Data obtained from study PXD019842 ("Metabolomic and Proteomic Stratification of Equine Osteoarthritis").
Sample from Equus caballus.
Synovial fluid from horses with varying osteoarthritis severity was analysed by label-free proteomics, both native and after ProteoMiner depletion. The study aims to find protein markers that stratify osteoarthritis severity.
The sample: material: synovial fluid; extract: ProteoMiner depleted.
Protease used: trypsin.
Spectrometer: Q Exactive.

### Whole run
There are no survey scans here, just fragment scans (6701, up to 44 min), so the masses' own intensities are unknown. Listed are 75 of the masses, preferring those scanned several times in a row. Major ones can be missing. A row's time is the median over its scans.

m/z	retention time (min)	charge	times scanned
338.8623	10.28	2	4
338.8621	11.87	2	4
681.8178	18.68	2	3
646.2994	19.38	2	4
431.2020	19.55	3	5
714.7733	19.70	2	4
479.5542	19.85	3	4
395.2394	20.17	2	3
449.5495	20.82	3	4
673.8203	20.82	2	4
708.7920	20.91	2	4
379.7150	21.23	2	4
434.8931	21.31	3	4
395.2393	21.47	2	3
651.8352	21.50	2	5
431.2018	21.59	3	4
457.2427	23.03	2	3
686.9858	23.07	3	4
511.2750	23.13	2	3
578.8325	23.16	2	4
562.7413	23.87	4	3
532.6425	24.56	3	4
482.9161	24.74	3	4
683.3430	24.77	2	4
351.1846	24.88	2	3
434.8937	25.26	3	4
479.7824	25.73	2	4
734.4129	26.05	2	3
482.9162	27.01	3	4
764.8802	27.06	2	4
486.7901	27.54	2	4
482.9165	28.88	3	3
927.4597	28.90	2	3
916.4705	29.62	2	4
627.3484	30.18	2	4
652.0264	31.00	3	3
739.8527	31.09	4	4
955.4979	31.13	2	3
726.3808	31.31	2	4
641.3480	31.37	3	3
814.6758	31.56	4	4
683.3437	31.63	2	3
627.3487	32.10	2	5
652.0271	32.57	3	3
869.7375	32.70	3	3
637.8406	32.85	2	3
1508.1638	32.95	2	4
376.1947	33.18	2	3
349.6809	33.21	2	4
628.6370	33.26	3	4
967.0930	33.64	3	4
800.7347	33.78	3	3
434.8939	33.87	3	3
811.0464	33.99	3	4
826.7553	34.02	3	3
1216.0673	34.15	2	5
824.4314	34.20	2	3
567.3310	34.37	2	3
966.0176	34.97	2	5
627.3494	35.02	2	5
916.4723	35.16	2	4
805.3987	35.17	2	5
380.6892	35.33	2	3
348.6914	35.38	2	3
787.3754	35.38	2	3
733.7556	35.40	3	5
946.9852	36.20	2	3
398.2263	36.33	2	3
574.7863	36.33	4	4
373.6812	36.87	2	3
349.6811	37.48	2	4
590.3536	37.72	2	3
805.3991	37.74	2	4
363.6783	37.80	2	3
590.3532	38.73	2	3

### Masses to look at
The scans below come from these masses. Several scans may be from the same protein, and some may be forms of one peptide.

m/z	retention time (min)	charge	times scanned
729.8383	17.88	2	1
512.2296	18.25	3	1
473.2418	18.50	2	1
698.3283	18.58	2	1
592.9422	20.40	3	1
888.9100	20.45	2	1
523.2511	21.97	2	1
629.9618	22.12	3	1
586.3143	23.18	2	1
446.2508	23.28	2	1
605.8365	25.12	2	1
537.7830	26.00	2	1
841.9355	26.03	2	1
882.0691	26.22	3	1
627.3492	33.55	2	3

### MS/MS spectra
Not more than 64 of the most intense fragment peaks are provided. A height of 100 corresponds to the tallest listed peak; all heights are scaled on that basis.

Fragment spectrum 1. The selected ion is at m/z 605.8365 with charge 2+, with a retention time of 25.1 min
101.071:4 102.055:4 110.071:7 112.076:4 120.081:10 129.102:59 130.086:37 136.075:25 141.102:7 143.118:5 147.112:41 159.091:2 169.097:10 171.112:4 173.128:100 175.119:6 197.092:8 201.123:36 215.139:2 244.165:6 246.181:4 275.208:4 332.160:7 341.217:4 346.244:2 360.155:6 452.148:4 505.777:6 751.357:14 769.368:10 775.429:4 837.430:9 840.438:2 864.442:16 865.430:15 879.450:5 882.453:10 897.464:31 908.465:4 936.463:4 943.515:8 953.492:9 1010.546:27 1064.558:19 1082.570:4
Peak annotations:
m/z 147.11: y(1)
m/z 275.21: y(2)
m/z 346.24: y(3)
m/z 840.44: y(7)
m/z 897.46: y(8)
m/z 1010.55: y(9)
m/z 505.78: y(9)++
m/z 201.12: b(2)
m/z 865.43: b(8)
m/z 936.46: b(9)
m/z 1064.56: b(10)
m/z 129.10: y(1)-H2O
m/z 130.09: y(1)-NH3
m/z 879.45: y(8)-H2O
m/z 173.13: a(2)
m/z 837.43: a(8)
m/z 908.47: a(9)
m/z 143.12: internal LG-CO
m/z 171.11: internal LG
m/z 215.14: internal TL
m/z 102.06: immonium E
Proposed peptide: SLLGTLEEAKK plus a sodium ion in place of a proton (+21.982 Da), site not determined
Probability: 0.90
Lower-ranked matches: none

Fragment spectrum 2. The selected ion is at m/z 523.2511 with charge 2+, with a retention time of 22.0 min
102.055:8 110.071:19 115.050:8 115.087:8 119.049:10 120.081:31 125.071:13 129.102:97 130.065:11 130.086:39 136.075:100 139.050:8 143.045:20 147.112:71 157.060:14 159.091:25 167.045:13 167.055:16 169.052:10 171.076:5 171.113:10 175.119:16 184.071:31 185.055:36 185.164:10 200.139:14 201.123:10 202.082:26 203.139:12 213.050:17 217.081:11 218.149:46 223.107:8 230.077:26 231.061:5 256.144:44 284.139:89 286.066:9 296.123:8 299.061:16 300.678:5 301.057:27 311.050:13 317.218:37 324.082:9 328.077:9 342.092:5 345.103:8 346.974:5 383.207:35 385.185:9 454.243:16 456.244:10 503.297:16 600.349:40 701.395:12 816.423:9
Peak annotations:
m/z 147.11: y(1)
m/z 218.15: y(2)
m/z 317.22: y(3)
m/z 503.30: y(4)
m/z 600.35: y(5)
m/z 300.68: y(5)++
m/z 701.40: y(6)
m/z 816.42: y(7)
m/z 230.08: b(2)
m/z 345.10: b(3)
m/z 129.10: y(1)-H2O
m/z 130.09: y(1)-NH3
m/z 200.14: y(2)-H2O
m/z 201.12: y(2)-NH3
m/z 213.05: b(2)-NH3
m/z 328.08: b(3)-NH3
m/z 202.08: a(2)
m/z 383.21: internal PWV
m/z 385.19: internal TPW
m/z 454.24: internal PWVA
m/z 159.09: immonium W
Proposed peptide: NDDTPWVAK
Probability: 0.99
Lower-ranked matches: none

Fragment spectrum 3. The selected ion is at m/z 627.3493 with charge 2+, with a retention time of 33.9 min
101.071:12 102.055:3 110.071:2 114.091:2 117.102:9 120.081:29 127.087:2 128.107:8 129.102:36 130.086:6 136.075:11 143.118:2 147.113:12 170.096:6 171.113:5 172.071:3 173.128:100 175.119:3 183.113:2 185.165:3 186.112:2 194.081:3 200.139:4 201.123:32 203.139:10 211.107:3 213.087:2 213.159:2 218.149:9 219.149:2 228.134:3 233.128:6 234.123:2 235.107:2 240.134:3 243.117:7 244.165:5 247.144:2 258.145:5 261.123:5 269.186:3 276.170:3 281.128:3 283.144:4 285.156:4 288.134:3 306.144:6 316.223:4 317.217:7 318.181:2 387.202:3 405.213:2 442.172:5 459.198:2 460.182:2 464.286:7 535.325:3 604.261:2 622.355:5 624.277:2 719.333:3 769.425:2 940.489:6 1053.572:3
Peak annotations:
m/z 147.11: y(1)
m/z 218.15: y(2)
m/z 317.22: y(3)
m/z 464.29: y(4)
m/z 535.33: y(5)
m/z 622.36: y(6)
m/z 769.43: y(7)
m/z 940.49: y(9)
m/z 1053.57: y(10)
m/z 201.12: b(2)
m/z 129.10: y(1)-H2O
m/z 130.09: y(1)-NH3
m/z 200.14: y(2)-H2O
m/z 183.11: b(2)-H2O
m/z 173.13: a(2)
m/z 143.12: internal LG-CO
m/z 171.11: internal LG
m/z 172.07: internal GN
m/z 185.17: internal VL-CO
m/z 213.16: internal VL
m/z 219.15: internal FV-CO
m/z 235.11: internal FS
m/z 247.14: internal FV
m/z 285.16: internal LGN
m/z 288.13: internal FSA-H2O
m/z 306.14: internal FSA
m/z 318.18: internal AFV
m/z 405.21: internal SAFV
m/z 120.08: immonium F
Proposed peptide: TVLGNFSAFVAK
Probability: 0.99
Lower-ranked matches: none

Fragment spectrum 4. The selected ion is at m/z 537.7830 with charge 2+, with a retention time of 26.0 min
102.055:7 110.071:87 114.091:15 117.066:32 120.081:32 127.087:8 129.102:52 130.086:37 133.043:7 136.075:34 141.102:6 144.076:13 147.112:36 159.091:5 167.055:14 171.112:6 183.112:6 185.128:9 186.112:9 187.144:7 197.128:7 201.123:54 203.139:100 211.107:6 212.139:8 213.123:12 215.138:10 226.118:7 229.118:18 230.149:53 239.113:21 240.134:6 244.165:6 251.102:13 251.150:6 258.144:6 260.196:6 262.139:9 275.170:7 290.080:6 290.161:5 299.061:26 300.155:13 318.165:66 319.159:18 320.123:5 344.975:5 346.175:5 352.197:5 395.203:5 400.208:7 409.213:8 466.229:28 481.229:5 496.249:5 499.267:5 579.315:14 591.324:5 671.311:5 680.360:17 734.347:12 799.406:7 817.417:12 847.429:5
Peak annotations:
m/z 147.11: y(1)
m/z 262.14: y(2)
m/z 215.14: b(2)
m/z 352.20: b(3)
m/z 129.10: y(1)-H2O
m/z 130.09: y(1)-NH3
m/z 197.13: b(2)-H2O
m/z 187.14: a(2)
m/z 110.07: immonium H
m/z 120.08: immonium F
Proposed peptide: ITHINFSDK
Probability: 0.95
Lower-ranked matches: none

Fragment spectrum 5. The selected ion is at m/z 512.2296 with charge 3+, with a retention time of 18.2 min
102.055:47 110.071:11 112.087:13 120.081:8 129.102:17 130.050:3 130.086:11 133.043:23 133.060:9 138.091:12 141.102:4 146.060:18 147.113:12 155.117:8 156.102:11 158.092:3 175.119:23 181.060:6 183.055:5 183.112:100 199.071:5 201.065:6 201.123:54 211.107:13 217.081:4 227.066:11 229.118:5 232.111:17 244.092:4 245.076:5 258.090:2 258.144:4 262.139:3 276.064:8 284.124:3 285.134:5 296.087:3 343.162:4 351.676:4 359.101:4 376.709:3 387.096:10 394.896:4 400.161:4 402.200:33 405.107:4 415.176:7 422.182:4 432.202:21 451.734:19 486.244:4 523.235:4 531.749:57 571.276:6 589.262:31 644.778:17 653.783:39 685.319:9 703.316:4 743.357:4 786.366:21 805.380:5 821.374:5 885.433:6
Peak annotations:
m/z 175.12: y(1)
m/z 432.20: y(3)
m/z 351.68: y(5)++
m/z 402.20: y(6)++
m/z 451.73: y(7)++
m/z 531.75: y(8)++
m/z 589.26: y(9)++
m/z 653.78: y(10)++
m/z 703.32: y(11)++
m/z 229.12: b(2)
m/z 158.09: y(1)-NH3
m/z 415.18: y(3)-NH3
m/z 571.28: y(4)-NH3
m/z 685.32: y(5)-NH3
m/z 343.16: y(5)-NH3++
m/z 786.37: y(6)-NH3
m/z 885.43: y(7)-NH3
m/z 523.24: y(8)-NH3++
m/z 644.78: y(10)-H2O++
m/z 211.11: b(2)-H2O
m/z 102.06: a(1)
m/z 201.12: a(2)
m/z 217.08: internal ED-CO
m/z 227.07: internal ED-H2O
m/z 245.08: internal ED
m/z 258.09: internal PC[Carbamidomethyl]
m/z 276.06: internal DC[Carbamidomethyl]
m/z 387.10: internal EDC[Carbamidomethyl]-H2O
m/z 405.11: internal EDC[Carbamidomethyl]
m/z 112.09: immonium R-NH3
m/z 133.04: immonium C(cam)
Proposed peptide: EVEDC[Carbamidomethyl]VTNRPC[Carbamidomethyl]R
Probability: 0.99
Lower-ranked matches: none

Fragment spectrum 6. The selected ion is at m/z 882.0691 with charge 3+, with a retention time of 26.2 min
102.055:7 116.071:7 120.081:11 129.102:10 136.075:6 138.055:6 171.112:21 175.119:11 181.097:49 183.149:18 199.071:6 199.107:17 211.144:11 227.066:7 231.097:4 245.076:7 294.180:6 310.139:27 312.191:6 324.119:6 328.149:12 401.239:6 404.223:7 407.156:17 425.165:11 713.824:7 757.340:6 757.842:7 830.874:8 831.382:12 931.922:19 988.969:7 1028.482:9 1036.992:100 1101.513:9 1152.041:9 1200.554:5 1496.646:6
Peak annotations:
m/z 175.12: y(1)
m/z 404.22: y(4)
m/z 713.82: y(13)++
m/z 757.34: y(14)++
m/z 830.87: y(15)++
m/z 931.92: y(17)++
m/z 1036.99: y(19)++
m/z 1101.51: y(20)++
m/z 1152.04: y(21)++
m/z 1200.55: y(22)++
m/z 245.08: b(2)
m/z 1496.65: y(14)-NH3
m/z 1028.48: y(19)-NH3++
m/z 227.07: b(2)-H2O
m/z 324.12: b(3)-H2O
m/z 425.17: b(4)-H2O
m/z 102.06: a(1)
m/z 171.11: internal PT-CO
m/z 181.10: internal PT-H2O
m/z 183.15: internal PL-CO
m/z 199.11: internal PT
m/z 211.14: internal PL
m/z 231.10: internal TE
m/z 294.18: internal PLT-H2O
m/z 310.14: internal PTE-H2O
m/z 312.19: internal PLT
m/z 328.15: internal PTE
m/z 120.08: immonium F
m/z 757.84: y(14)++ isotope
m/z 831.38: y(15)++ isotope
Proposed peptide: EDPTEPLTTFSQFGSC[Carbamidomethyl]GRTETAGR
Probability: 0.90
Lower-ranked matches: none

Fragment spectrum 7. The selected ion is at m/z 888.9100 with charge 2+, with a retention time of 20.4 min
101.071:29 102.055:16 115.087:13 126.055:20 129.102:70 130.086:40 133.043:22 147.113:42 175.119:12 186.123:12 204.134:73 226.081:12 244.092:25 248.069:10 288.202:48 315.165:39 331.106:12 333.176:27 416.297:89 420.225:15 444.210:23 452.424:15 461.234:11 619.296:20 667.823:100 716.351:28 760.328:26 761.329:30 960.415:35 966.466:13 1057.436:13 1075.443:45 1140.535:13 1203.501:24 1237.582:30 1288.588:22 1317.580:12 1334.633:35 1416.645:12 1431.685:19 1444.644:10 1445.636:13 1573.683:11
Peak annotations:
m/z 147.11: y(1)
m/z 204.13: y(2)
m/z 333.18: y(3)
m/z 461.23: y(4)
m/z 244.09: b(2)
m/z 960.42: b(8)
m/z 1075.44: b(9)
m/z 1203.50: b(10)
m/z 1444.64: b(12)
m/z 1573.68: b(13)
m/z 129.10: y(1)-H2O
m/z 130.09: y(1)-NH3
m/z 186.12: y(2)-H2O
m/z 315.17: y(3)-H2O
m/z 444.21: y(4)-NH3
m/z 226.08: b(2)-H2O
m/z 1057.44: b(9)-H2O
m/z 102.06: a(1)
m/z 1416.65: a(12)
m/z 101.07: immonium Q
m/z 1445.64: b(12) isotope
Proposed peptide: ENPRNFSDDQLQEGK
Probability: 0.99
Lower-ranked matches: none

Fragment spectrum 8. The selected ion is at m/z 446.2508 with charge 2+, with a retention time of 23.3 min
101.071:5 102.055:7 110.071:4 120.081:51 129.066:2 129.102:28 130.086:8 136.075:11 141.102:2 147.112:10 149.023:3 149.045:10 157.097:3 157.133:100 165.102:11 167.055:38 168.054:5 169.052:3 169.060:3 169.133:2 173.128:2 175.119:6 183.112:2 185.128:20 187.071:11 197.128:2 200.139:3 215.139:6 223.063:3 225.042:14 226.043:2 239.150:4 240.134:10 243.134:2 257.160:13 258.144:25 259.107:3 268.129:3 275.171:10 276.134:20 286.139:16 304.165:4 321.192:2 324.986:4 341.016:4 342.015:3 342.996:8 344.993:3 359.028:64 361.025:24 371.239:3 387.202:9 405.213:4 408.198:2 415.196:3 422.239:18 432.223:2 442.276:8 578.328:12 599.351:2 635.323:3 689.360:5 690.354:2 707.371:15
Peak annotations:
m/z 147.11: y(1)
m/z 275.17: y(2)
m/z 422.24: y(3)
m/z 578.33: y(5)
m/z 707.37: y(6)
m/z 185.13: b(2)
m/z 129.10: y(1)-H2O
m/z 130.09: y(1)-NH3
m/z 257.16: y(2)-H2O
m/z 258.14: y(2)-NH3
m/z 405.21: y(3)-NH3
m/z 689.36: y(6)-H2O
m/z 157.13: a(2)
m/z 157.10: internal GV
m/z 169.06: internal EG-H2O
m/z 187.07: internal EG
m/z 215.14: internal LE-CO
m/z 243.13: internal LE
m/z 268.13: internal EGV-H2O
m/z 276.13: internal FQ
m/z 286.14: internal EGV
m/z 304.17: internal GVF
m/z 432.22: internal GVFQ
m/z 101.07: immonium Q
m/z 102.06: immonium E
m/z 120.08: immonium F
Proposed peptide: ALEGVFQK
Probability: 0.99
Lower-ranked matches: none

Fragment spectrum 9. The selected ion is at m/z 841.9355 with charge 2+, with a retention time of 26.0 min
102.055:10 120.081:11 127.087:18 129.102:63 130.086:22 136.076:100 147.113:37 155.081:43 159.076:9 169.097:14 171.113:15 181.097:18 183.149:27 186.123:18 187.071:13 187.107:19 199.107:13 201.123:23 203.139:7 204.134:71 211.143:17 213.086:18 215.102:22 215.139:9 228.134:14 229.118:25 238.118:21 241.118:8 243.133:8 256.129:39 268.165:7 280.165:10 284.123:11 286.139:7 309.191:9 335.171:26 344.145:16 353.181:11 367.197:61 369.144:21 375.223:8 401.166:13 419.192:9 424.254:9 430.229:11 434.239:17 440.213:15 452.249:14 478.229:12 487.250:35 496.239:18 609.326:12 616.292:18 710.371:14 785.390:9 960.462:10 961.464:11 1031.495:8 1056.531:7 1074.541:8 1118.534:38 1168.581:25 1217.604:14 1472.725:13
Peak annotations:
m/z 147.11: y(1)
m/z 204.13: y(2)
m/z 367.20: y(3)
m/z 496.24: y(4)
m/z 609.33: y(5)
m/z 710.37: y(6)
m/z 960.46: y(8)
m/z 1031.50: y(9)
m/z 1118.53: y(10)
m/z 1217.60: y(11)
m/z 1472.73: y(14)
m/z 785.39: y(15)++
m/z 211.14: b(2)
m/z 268.17: b(3)
m/z 1074.54: b(11)
m/z 129.10: y(1)-H2O
m/z 130.09: y(1)-NH3
m/z 186.12: y(2)-H2O
m/z 187.11: y(2)-NH3
m/z 478.23: y(4)-H2O
m/z 1056.53: b(11)-H2O
m/z 183.15: a(2)
m/z 127.09: internal PG-CO
m/z 155.08: internal PG
m/z 159.08: internal SA
m/z 171.11: internal PT-CO
m/z 181.10: internal PT-H2O
m/z 199.11: internal PT
m/z 201.12: internal TV
m/z 215.14: internal TL
m/z 238.12: internal GPT-H2O
m/z 243.13: internal LE
m/z 256.13: internal GPT
m/z 353.18: internal PGPT
m/z 452.25: internal PGPTV
m/z 102.06: immonium E
m/z 136.08: immonium Y
m/z 961.46: y(8) isotope
Proposed peptide: LPGPTVSASYTLEYGK
Probability: 0.99
Lower-ranked matches: none

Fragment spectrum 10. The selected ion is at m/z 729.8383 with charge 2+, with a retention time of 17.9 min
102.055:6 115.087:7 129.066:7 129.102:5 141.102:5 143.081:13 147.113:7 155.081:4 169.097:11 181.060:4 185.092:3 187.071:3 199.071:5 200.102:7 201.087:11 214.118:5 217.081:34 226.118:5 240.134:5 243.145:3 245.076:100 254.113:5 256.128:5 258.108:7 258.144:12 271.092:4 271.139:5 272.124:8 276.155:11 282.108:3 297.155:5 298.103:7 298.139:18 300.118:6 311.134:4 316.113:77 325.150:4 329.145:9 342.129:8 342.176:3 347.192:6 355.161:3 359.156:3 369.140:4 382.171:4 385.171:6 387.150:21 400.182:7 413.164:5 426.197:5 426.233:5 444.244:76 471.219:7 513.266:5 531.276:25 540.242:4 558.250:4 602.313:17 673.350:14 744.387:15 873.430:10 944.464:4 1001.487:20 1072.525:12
Peak annotations:
m/z 147.11: y(1)
m/z 276.16: y(2)
m/z 347.19: y(3)
m/z 444.24: y(4)
m/z 531.28: y(5)
m/z 602.31: y(6)
m/z 673.35: y(7)
m/z 744.39: y(8)
m/z 873.43: y(9)
m/z 944.46: y(10)
m/z 1001.49: y(11)
m/z 1072.53: y(12)
m/z 245.08: b(2)
m/z 316.11: b(3)
m/z 387.15: b(4)
m/z 129.10: y(1)-H2O
m/z 258.14: y(2)-H2O
m/z 426.23: y(4)-H2O
m/z 513.27: y(5)-H2O
m/z 298.10: b(3)-H2O
m/z 369.14: b(4)-H2O
m/z 217.08: a(2)
m/z 359.16: a(4)
m/z 115.09: internal AA-CO
m/z 129.07: internal AG
m/z 141.10: internal PA-CO
m/z 143.08: internal AA
m/z 169.10: internal PA
m/z 185.09: internal SP
m/z 200.10: internal AAG
m/z 201.09: internal EA
m/z 214.12: internal AAA
m/z 254.11: internal EAA-H2O
m/z 256.13: internal ASP
m/z 258.11: internal GAE
m/z 271.14: internal AAAG
m/z 272.12: internal EAA
m/z 298.14: internal PAE
m/z 329.15: internal AGAE
m/z 385.17: internal SPAE
m/z 102.06: immonium E
Proposed peptide: DEAAAGAEAAASPAEK
Probability: 0.99
Lower-ranked matches: none

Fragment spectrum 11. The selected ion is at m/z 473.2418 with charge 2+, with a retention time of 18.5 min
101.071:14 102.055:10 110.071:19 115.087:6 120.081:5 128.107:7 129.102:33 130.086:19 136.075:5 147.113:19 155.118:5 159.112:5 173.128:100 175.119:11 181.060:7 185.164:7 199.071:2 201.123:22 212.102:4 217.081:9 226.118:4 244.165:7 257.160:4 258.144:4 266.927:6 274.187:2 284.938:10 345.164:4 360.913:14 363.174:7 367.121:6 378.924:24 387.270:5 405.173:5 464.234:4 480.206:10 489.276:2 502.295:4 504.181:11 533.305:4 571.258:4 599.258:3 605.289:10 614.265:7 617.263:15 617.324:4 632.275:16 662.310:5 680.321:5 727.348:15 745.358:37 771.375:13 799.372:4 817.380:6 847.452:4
Peak annotations:
m/z 147.11: y(1)
m/z 632.28: y(6)
m/z 745.36: y(7)
m/z 201.12: b(2)
m/z 605.29: b(6)
m/z 662.31: b(7)
m/z 799.37: b(8)
m/z 129.10: y(1)-H2O
m/z 130.09: y(1)-NH3
m/z 614.27: y(6)-H2O
m/z 727.35: y(7)-H2O
m/z 173.13: a(2)
m/z 771.38: a(8)
m/z 464.23: parent-H2O++
m/z 405.17: internal IGPD[Cation:Na]
m/z 110.07: immonium H
Proposed peptide: TVIGPDGHK with a sodium ion in place of a proton (+21.982 Da) (unlocalised)
Probability: 0.90
Lower-ranked matches: none

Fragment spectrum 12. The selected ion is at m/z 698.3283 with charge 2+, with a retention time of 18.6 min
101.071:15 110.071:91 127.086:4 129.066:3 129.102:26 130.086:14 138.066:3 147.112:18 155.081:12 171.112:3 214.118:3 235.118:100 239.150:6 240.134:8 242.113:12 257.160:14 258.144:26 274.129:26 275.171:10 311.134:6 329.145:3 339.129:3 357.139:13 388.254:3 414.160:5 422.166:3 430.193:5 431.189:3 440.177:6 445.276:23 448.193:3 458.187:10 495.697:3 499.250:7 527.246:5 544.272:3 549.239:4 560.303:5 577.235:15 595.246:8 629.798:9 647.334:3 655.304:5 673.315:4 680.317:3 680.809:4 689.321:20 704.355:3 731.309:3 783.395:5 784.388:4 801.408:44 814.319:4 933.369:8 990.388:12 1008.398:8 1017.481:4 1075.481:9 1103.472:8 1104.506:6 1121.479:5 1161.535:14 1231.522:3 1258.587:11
Peak annotations:
m/z 147.11: y(1)
m/z 275.17: y(2)
m/z 388.25: y(3)
m/z 445.28: y(4)
m/z 560.30: y(5)
m/z 647.33: y(6)
m/z 704.36: y(7)
m/z 801.41: y(8)
m/z 1017.48: y(10)
m/z 1104.51: y(11)
m/z 1161.54: y(12)
m/z 1258.59: y(13)
m/z 629.80: y(13)++
m/z 235.12: b(2)
m/z 595.25: b(6)
m/z 1008.40: b(11)
m/z 1121.48: b(12)
m/z 129.10: y(1)-H2O
m/z 130.09: y(1)-NH3
m/z 257.16: y(2)-H2O
m/z 258.14: y(2)-NH3
m/z 783.40: y(8)-H2O
m/z 784.39: y(8)-NH3
m/z 274.13: b(3)-H2O
m/z 448.19: b(5)-H2O
m/z 577.24: b(6)-H2O
m/z 731.31: b(8)-H2O
m/z 933.37: b(10)-H2O
m/z 990.39: b(11)-H2O
m/z 495.70: b(11)-H2O++
m/z 1103.47: b(12)-H2O
m/z 1231.52: b(13)-H2O
m/z 689.32: parent-H2O++
m/z 127.09: internal PG-CO
m/z 155.08: internal PG
m/z 171.11: internal GL
m/z 242.11: internal PGS
m/z 329.15: internal PGSS
m/z 357.14: internal PGSD
m/z 414.16: internal PGSDG
m/z 458.19: internal PGSSE
m/z 527.25: internal PGSDGL
m/z 101.07: immonium Q
m/z 110.07: immonium H
Proposed peptide: HPGSSEPGSDGLQK
Probability: 0.99
Lower-ranked matches: none

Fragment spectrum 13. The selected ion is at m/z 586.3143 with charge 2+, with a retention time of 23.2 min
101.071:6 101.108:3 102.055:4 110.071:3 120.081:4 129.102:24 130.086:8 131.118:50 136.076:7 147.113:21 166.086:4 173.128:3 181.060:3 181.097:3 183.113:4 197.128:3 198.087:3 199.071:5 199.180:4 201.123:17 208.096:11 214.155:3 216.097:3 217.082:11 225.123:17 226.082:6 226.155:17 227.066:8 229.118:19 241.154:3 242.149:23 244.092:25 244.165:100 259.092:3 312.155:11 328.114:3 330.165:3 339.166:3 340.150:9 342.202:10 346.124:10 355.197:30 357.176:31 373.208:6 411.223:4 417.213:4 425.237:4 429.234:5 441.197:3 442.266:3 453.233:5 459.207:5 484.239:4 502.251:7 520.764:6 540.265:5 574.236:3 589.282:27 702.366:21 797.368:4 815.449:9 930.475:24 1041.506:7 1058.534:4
Peak annotations:
m/z 147.11: y(1)
m/z 244.17: y(2)
m/z 373.21: y(3)
m/z 502.25: y(4)
m/z 589.28: y(5)
m/z 702.37: y(6)
m/z 815.45: y(7)
m/z 930.48: y(8)
m/z 1058.53: y(9)
m/z 242.15: b(2)
m/z 357.18: b(3)
m/z 129.10: y(1)-H2O
m/z 130.09: y(1)-NH3
m/z 226.16: y(2)-H2O
m/z 355.20: y(3)-H2O
m/z 484.24: y(4)-H2O
m/z 1041.51: y(9)-NH3
m/z 520.76: y(9)-H2O++
m/z 225.12: b(2)-NH3
m/z 339.17: b(3)-H2O
m/z 340.15: b(3)-NH3
m/z 453.23: b(4)-NH3
m/z 214.16: a(2)
m/z 173.13: internal LS-CO
m/z 183.11: internal LS-H2O
m/z 199.07: internal SE-H2O
m/z 201.12: internal LS
m/z 216.10: internal QD-CO
m/z 217.08: internal SE
m/z 229.12: internal DI
m/z 244.09: internal QD
m/z 259.09: internal EE
m/z 312.16: internal LSE-H2O
m/z 328.11: internal SEE-H2O
m/z 330.17: internal LSE
m/z 342.20: internal DIL
m/z 346.12: internal SEE
m/z 429.23: internal DILS
m/z 459.21: internal LSEE
m/z 101.07: immonium Q
m/z 101.11: immonium K
m/z 102.06: immonium E
Proposed peptide: IQDILSEEPK
Probability: 0.99
Lower-ranked matches: none

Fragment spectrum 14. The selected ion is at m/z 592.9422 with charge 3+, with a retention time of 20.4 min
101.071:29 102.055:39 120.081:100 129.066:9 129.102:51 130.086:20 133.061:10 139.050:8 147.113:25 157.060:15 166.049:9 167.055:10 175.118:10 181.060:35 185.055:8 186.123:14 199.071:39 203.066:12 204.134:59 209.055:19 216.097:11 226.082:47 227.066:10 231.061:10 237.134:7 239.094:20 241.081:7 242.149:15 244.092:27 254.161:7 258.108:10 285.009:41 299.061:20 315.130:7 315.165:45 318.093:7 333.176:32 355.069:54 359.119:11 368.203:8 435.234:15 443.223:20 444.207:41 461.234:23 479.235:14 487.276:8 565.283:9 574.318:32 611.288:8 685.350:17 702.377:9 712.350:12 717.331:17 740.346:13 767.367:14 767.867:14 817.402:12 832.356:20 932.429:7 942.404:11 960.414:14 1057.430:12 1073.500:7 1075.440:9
Same neutral mass as scan 7, in a different charge state and at about the same time. The peaks in common include scan 7's b(2), b(8), b(9), y(1), y(2), y(3) and y(4).
Peak annotations:
m/z 147.11: y(1)
m/z 204.13: y(2)
m/z 333.18: y(3)
m/z 461.23: y(4)
m/z 574.32: y(5)
m/z 702.38: y(6)
m/z 817.40: y(7)
m/z 932.43: y(8)
m/z 767.37: y(13)++
m/z 244.09: b(2)
m/z 611.29: b(5)
m/z 960.41: b(8)
m/z 1075.44: b(9)
m/z 129.10: y(1)-H2O
m/z 130.09: y(1)-NH3
m/z 186.12: y(2)-H2O
m/z 315.17: y(3)-H2O
m/z 443.22: y(4)-H2O
m/z 444.21: y(4)-NH3
m/z 685.35: y(6)-NH3
m/z 226.08: b(2)-H2O
m/z 227.07: b(2)-NH3
m/z 479.24: b(4)-H2O
m/z 740.35: b(6)-H2O
m/z 942.40: b(8)-H2O
m/z 1057.43: b(9)-H2O
m/z 102.06: a(1)
m/z 216.10: a(2)
m/z 185.06: internal SD-H2O
m/z 203.07: internal SD
m/z 231.06: internal DD
m/z 242.15: internal QL
m/z 254.16: internal PR
m/z 258.11: internal QE
m/z 315.13: internal QEG
m/z 318.09: internal SDD
m/z 359.12: internal DDQ
m/z 368.20: internal NPR
m/z 717.33: internal PRNFSD
m/z 101.07: immonium Q
m/z 120.08: immonium F
m/z 767.87: y(13)++ isotope
Proposed peptide: ENPRNFSDDQLQEGK
Probability: 0.99
Lower-ranked matches: none

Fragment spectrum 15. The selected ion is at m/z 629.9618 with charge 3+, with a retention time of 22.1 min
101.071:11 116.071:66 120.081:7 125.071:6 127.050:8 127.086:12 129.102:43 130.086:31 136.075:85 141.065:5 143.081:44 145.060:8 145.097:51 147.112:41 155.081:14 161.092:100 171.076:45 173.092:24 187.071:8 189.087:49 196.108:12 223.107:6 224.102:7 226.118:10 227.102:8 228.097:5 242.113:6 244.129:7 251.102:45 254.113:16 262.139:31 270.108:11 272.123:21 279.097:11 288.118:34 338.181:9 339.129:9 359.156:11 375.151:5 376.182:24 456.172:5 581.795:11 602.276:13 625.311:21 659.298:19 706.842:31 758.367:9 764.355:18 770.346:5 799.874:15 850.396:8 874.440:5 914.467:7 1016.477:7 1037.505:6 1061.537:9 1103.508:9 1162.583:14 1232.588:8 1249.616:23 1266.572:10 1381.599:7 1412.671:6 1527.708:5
Peak annotations:
m/z 147.11: y(1)
m/z 262.14: y(2)
m/z 376.18: y(3)
m/z 602.28: y(5)
m/z 659.30: y(6)
m/z 758.37: y(7)
m/z 914.47: y(8)
m/z 1061.54: y(9)
m/z 1162.58: y(10)
m/z 581.80: y(10)++
m/z 1249.62: y(11)
m/z 625.31: y(11)++
m/z 1412.67: y(12)
m/z 706.84: y(12)++
m/z 1527.71: y(13)
m/z 764.36: y(13)++
m/z 799.87: y(14)++
m/z 850.40: y(15)++
m/z 189.09: b(2)
m/z 129.10: y(1)-H2O
m/z 130.09: y(1)-NH3
m/z 244.13: y(2)-H2O
m/z 359.16: y(3)-NH3
m/z 1232.59: y(11)-NH3
m/z 171.08: b(2)-H2O
m/z 272.12: b(3)-H2O
m/z 161.09: a(2)
m/z 127.09: internal GP-CO
m/z 145.10: internal TA-CO
m/z 155.08: internal GP
m/z 173.09: internal TA
m/z 187.07: internal AD
m/z 223.11: internal YS-CO
m/z 227.10: internal PE
m/z 251.10: internal YS
m/z 270.11: internal TAD-H2O
m/z 279.10: internal DY
m/z 288.12: internal TAD
m/z 375.15: internal STAD
m/z 456.17: internal PEND
m/z 120.08: immonium F
m/z 136.08: immonium Y
Proposed peptide: TSTADYSTFRVGPENDK
Probability: 0.99
Lower-ranked matches: none

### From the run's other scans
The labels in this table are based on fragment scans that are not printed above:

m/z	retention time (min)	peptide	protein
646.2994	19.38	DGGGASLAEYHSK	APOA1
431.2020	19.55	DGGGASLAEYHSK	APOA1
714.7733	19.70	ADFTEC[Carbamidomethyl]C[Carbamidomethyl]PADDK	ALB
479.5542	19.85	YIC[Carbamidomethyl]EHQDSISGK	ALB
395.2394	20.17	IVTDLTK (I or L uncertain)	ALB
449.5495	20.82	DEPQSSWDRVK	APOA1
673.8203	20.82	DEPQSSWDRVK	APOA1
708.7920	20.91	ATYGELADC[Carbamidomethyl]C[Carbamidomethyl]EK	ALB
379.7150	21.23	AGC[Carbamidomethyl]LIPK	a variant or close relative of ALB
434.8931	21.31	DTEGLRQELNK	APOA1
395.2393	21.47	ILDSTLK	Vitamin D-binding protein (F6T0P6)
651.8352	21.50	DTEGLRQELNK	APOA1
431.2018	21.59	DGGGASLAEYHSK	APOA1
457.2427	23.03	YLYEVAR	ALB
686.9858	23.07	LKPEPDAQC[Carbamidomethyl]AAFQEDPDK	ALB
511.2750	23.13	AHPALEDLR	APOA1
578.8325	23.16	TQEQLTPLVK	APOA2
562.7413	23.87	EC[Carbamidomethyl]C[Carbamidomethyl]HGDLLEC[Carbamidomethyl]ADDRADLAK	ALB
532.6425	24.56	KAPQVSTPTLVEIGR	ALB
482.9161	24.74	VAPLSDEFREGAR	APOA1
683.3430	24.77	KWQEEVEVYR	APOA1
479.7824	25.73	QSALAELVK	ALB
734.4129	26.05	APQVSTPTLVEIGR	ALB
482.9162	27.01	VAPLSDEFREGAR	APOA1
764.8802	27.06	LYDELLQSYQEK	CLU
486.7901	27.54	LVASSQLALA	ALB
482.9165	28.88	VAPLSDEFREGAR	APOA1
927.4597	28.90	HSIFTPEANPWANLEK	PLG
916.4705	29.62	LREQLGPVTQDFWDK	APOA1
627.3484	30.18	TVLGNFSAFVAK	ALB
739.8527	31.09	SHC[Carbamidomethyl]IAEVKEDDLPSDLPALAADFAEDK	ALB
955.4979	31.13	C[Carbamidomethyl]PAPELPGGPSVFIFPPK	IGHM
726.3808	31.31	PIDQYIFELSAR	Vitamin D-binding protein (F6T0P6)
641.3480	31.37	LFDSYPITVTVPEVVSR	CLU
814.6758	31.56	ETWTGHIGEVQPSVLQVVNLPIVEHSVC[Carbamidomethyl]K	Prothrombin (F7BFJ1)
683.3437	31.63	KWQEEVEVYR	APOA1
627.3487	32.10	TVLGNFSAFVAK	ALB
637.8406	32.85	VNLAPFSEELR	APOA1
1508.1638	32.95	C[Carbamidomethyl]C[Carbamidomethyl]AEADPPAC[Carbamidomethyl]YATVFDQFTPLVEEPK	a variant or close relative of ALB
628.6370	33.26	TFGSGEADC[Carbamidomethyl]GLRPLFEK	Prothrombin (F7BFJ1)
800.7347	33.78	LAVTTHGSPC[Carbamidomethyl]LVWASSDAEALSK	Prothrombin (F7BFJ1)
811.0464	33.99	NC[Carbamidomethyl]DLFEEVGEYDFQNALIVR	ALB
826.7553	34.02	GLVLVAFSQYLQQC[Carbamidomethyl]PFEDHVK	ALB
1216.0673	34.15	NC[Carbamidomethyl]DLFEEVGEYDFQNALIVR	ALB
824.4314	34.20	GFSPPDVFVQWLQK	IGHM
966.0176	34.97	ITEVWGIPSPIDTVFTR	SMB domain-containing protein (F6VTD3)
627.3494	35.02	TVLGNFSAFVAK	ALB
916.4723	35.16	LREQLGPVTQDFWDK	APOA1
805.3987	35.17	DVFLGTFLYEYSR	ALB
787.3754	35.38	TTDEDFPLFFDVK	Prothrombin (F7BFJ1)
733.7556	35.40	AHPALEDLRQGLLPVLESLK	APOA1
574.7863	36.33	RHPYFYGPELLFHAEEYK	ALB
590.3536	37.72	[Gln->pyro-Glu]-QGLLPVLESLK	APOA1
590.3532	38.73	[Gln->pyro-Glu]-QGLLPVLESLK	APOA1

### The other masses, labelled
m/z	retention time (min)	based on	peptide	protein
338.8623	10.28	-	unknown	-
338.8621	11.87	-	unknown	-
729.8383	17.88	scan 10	DEAAAGAEAAASPAEK	MARCKS
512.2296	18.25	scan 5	EVEDC[Carbamidomethyl]VTNRPC[Carbamidomethyl]R	C8B
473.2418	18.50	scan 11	TVIGPDGHK and a sodium ion in place of a proton (+21.982 Da), position not fixed by the fragments	FGA
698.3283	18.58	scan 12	HPGSSEPGSDGLQK	FGA
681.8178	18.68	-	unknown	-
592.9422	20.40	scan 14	ENPRNFSDDQLQEGK	TAGLN2
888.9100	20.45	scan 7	ENPRNFSDDQLQEGK	TAGLN2
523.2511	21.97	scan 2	NDDTPWVAK	GBP6
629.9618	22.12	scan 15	TSTADYSTFRVGPENDK	FGG
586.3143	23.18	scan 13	IQDILSEEPK	PON1
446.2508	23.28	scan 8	ALEGVFQK	BPIFA2
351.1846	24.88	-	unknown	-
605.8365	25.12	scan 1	SLLGTLEEAKK and a sodium ion in place of a proton (+21.982 Da), position not fixed by the fragments	CLU
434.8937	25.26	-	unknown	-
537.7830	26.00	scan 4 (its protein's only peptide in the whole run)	ITHINFSDK	PPP1R42 (rests on one peptide)
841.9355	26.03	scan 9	LPGPTVSASYTLEYGK	APRT
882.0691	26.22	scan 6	EDPTEPLTTFSQFGSC[Carbamidomethyl]GRTETAGR	HABP2
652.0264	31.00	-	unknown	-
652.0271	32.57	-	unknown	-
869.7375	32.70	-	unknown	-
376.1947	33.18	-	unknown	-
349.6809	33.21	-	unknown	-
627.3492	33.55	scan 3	TVLGNFSAFVAK	ALB
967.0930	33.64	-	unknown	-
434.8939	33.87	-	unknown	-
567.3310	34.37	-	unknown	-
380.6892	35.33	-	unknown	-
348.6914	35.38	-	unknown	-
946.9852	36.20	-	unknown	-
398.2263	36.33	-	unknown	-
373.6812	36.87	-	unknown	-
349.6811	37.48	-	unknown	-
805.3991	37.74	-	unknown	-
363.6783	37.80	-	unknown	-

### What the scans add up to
- Scans 11 and 12: 2 peptides of Fibrinogen alpha chain (FGA, A0A3Q2HTG2). These scans cover residues 451-464 and 574-582 of its 733 residues.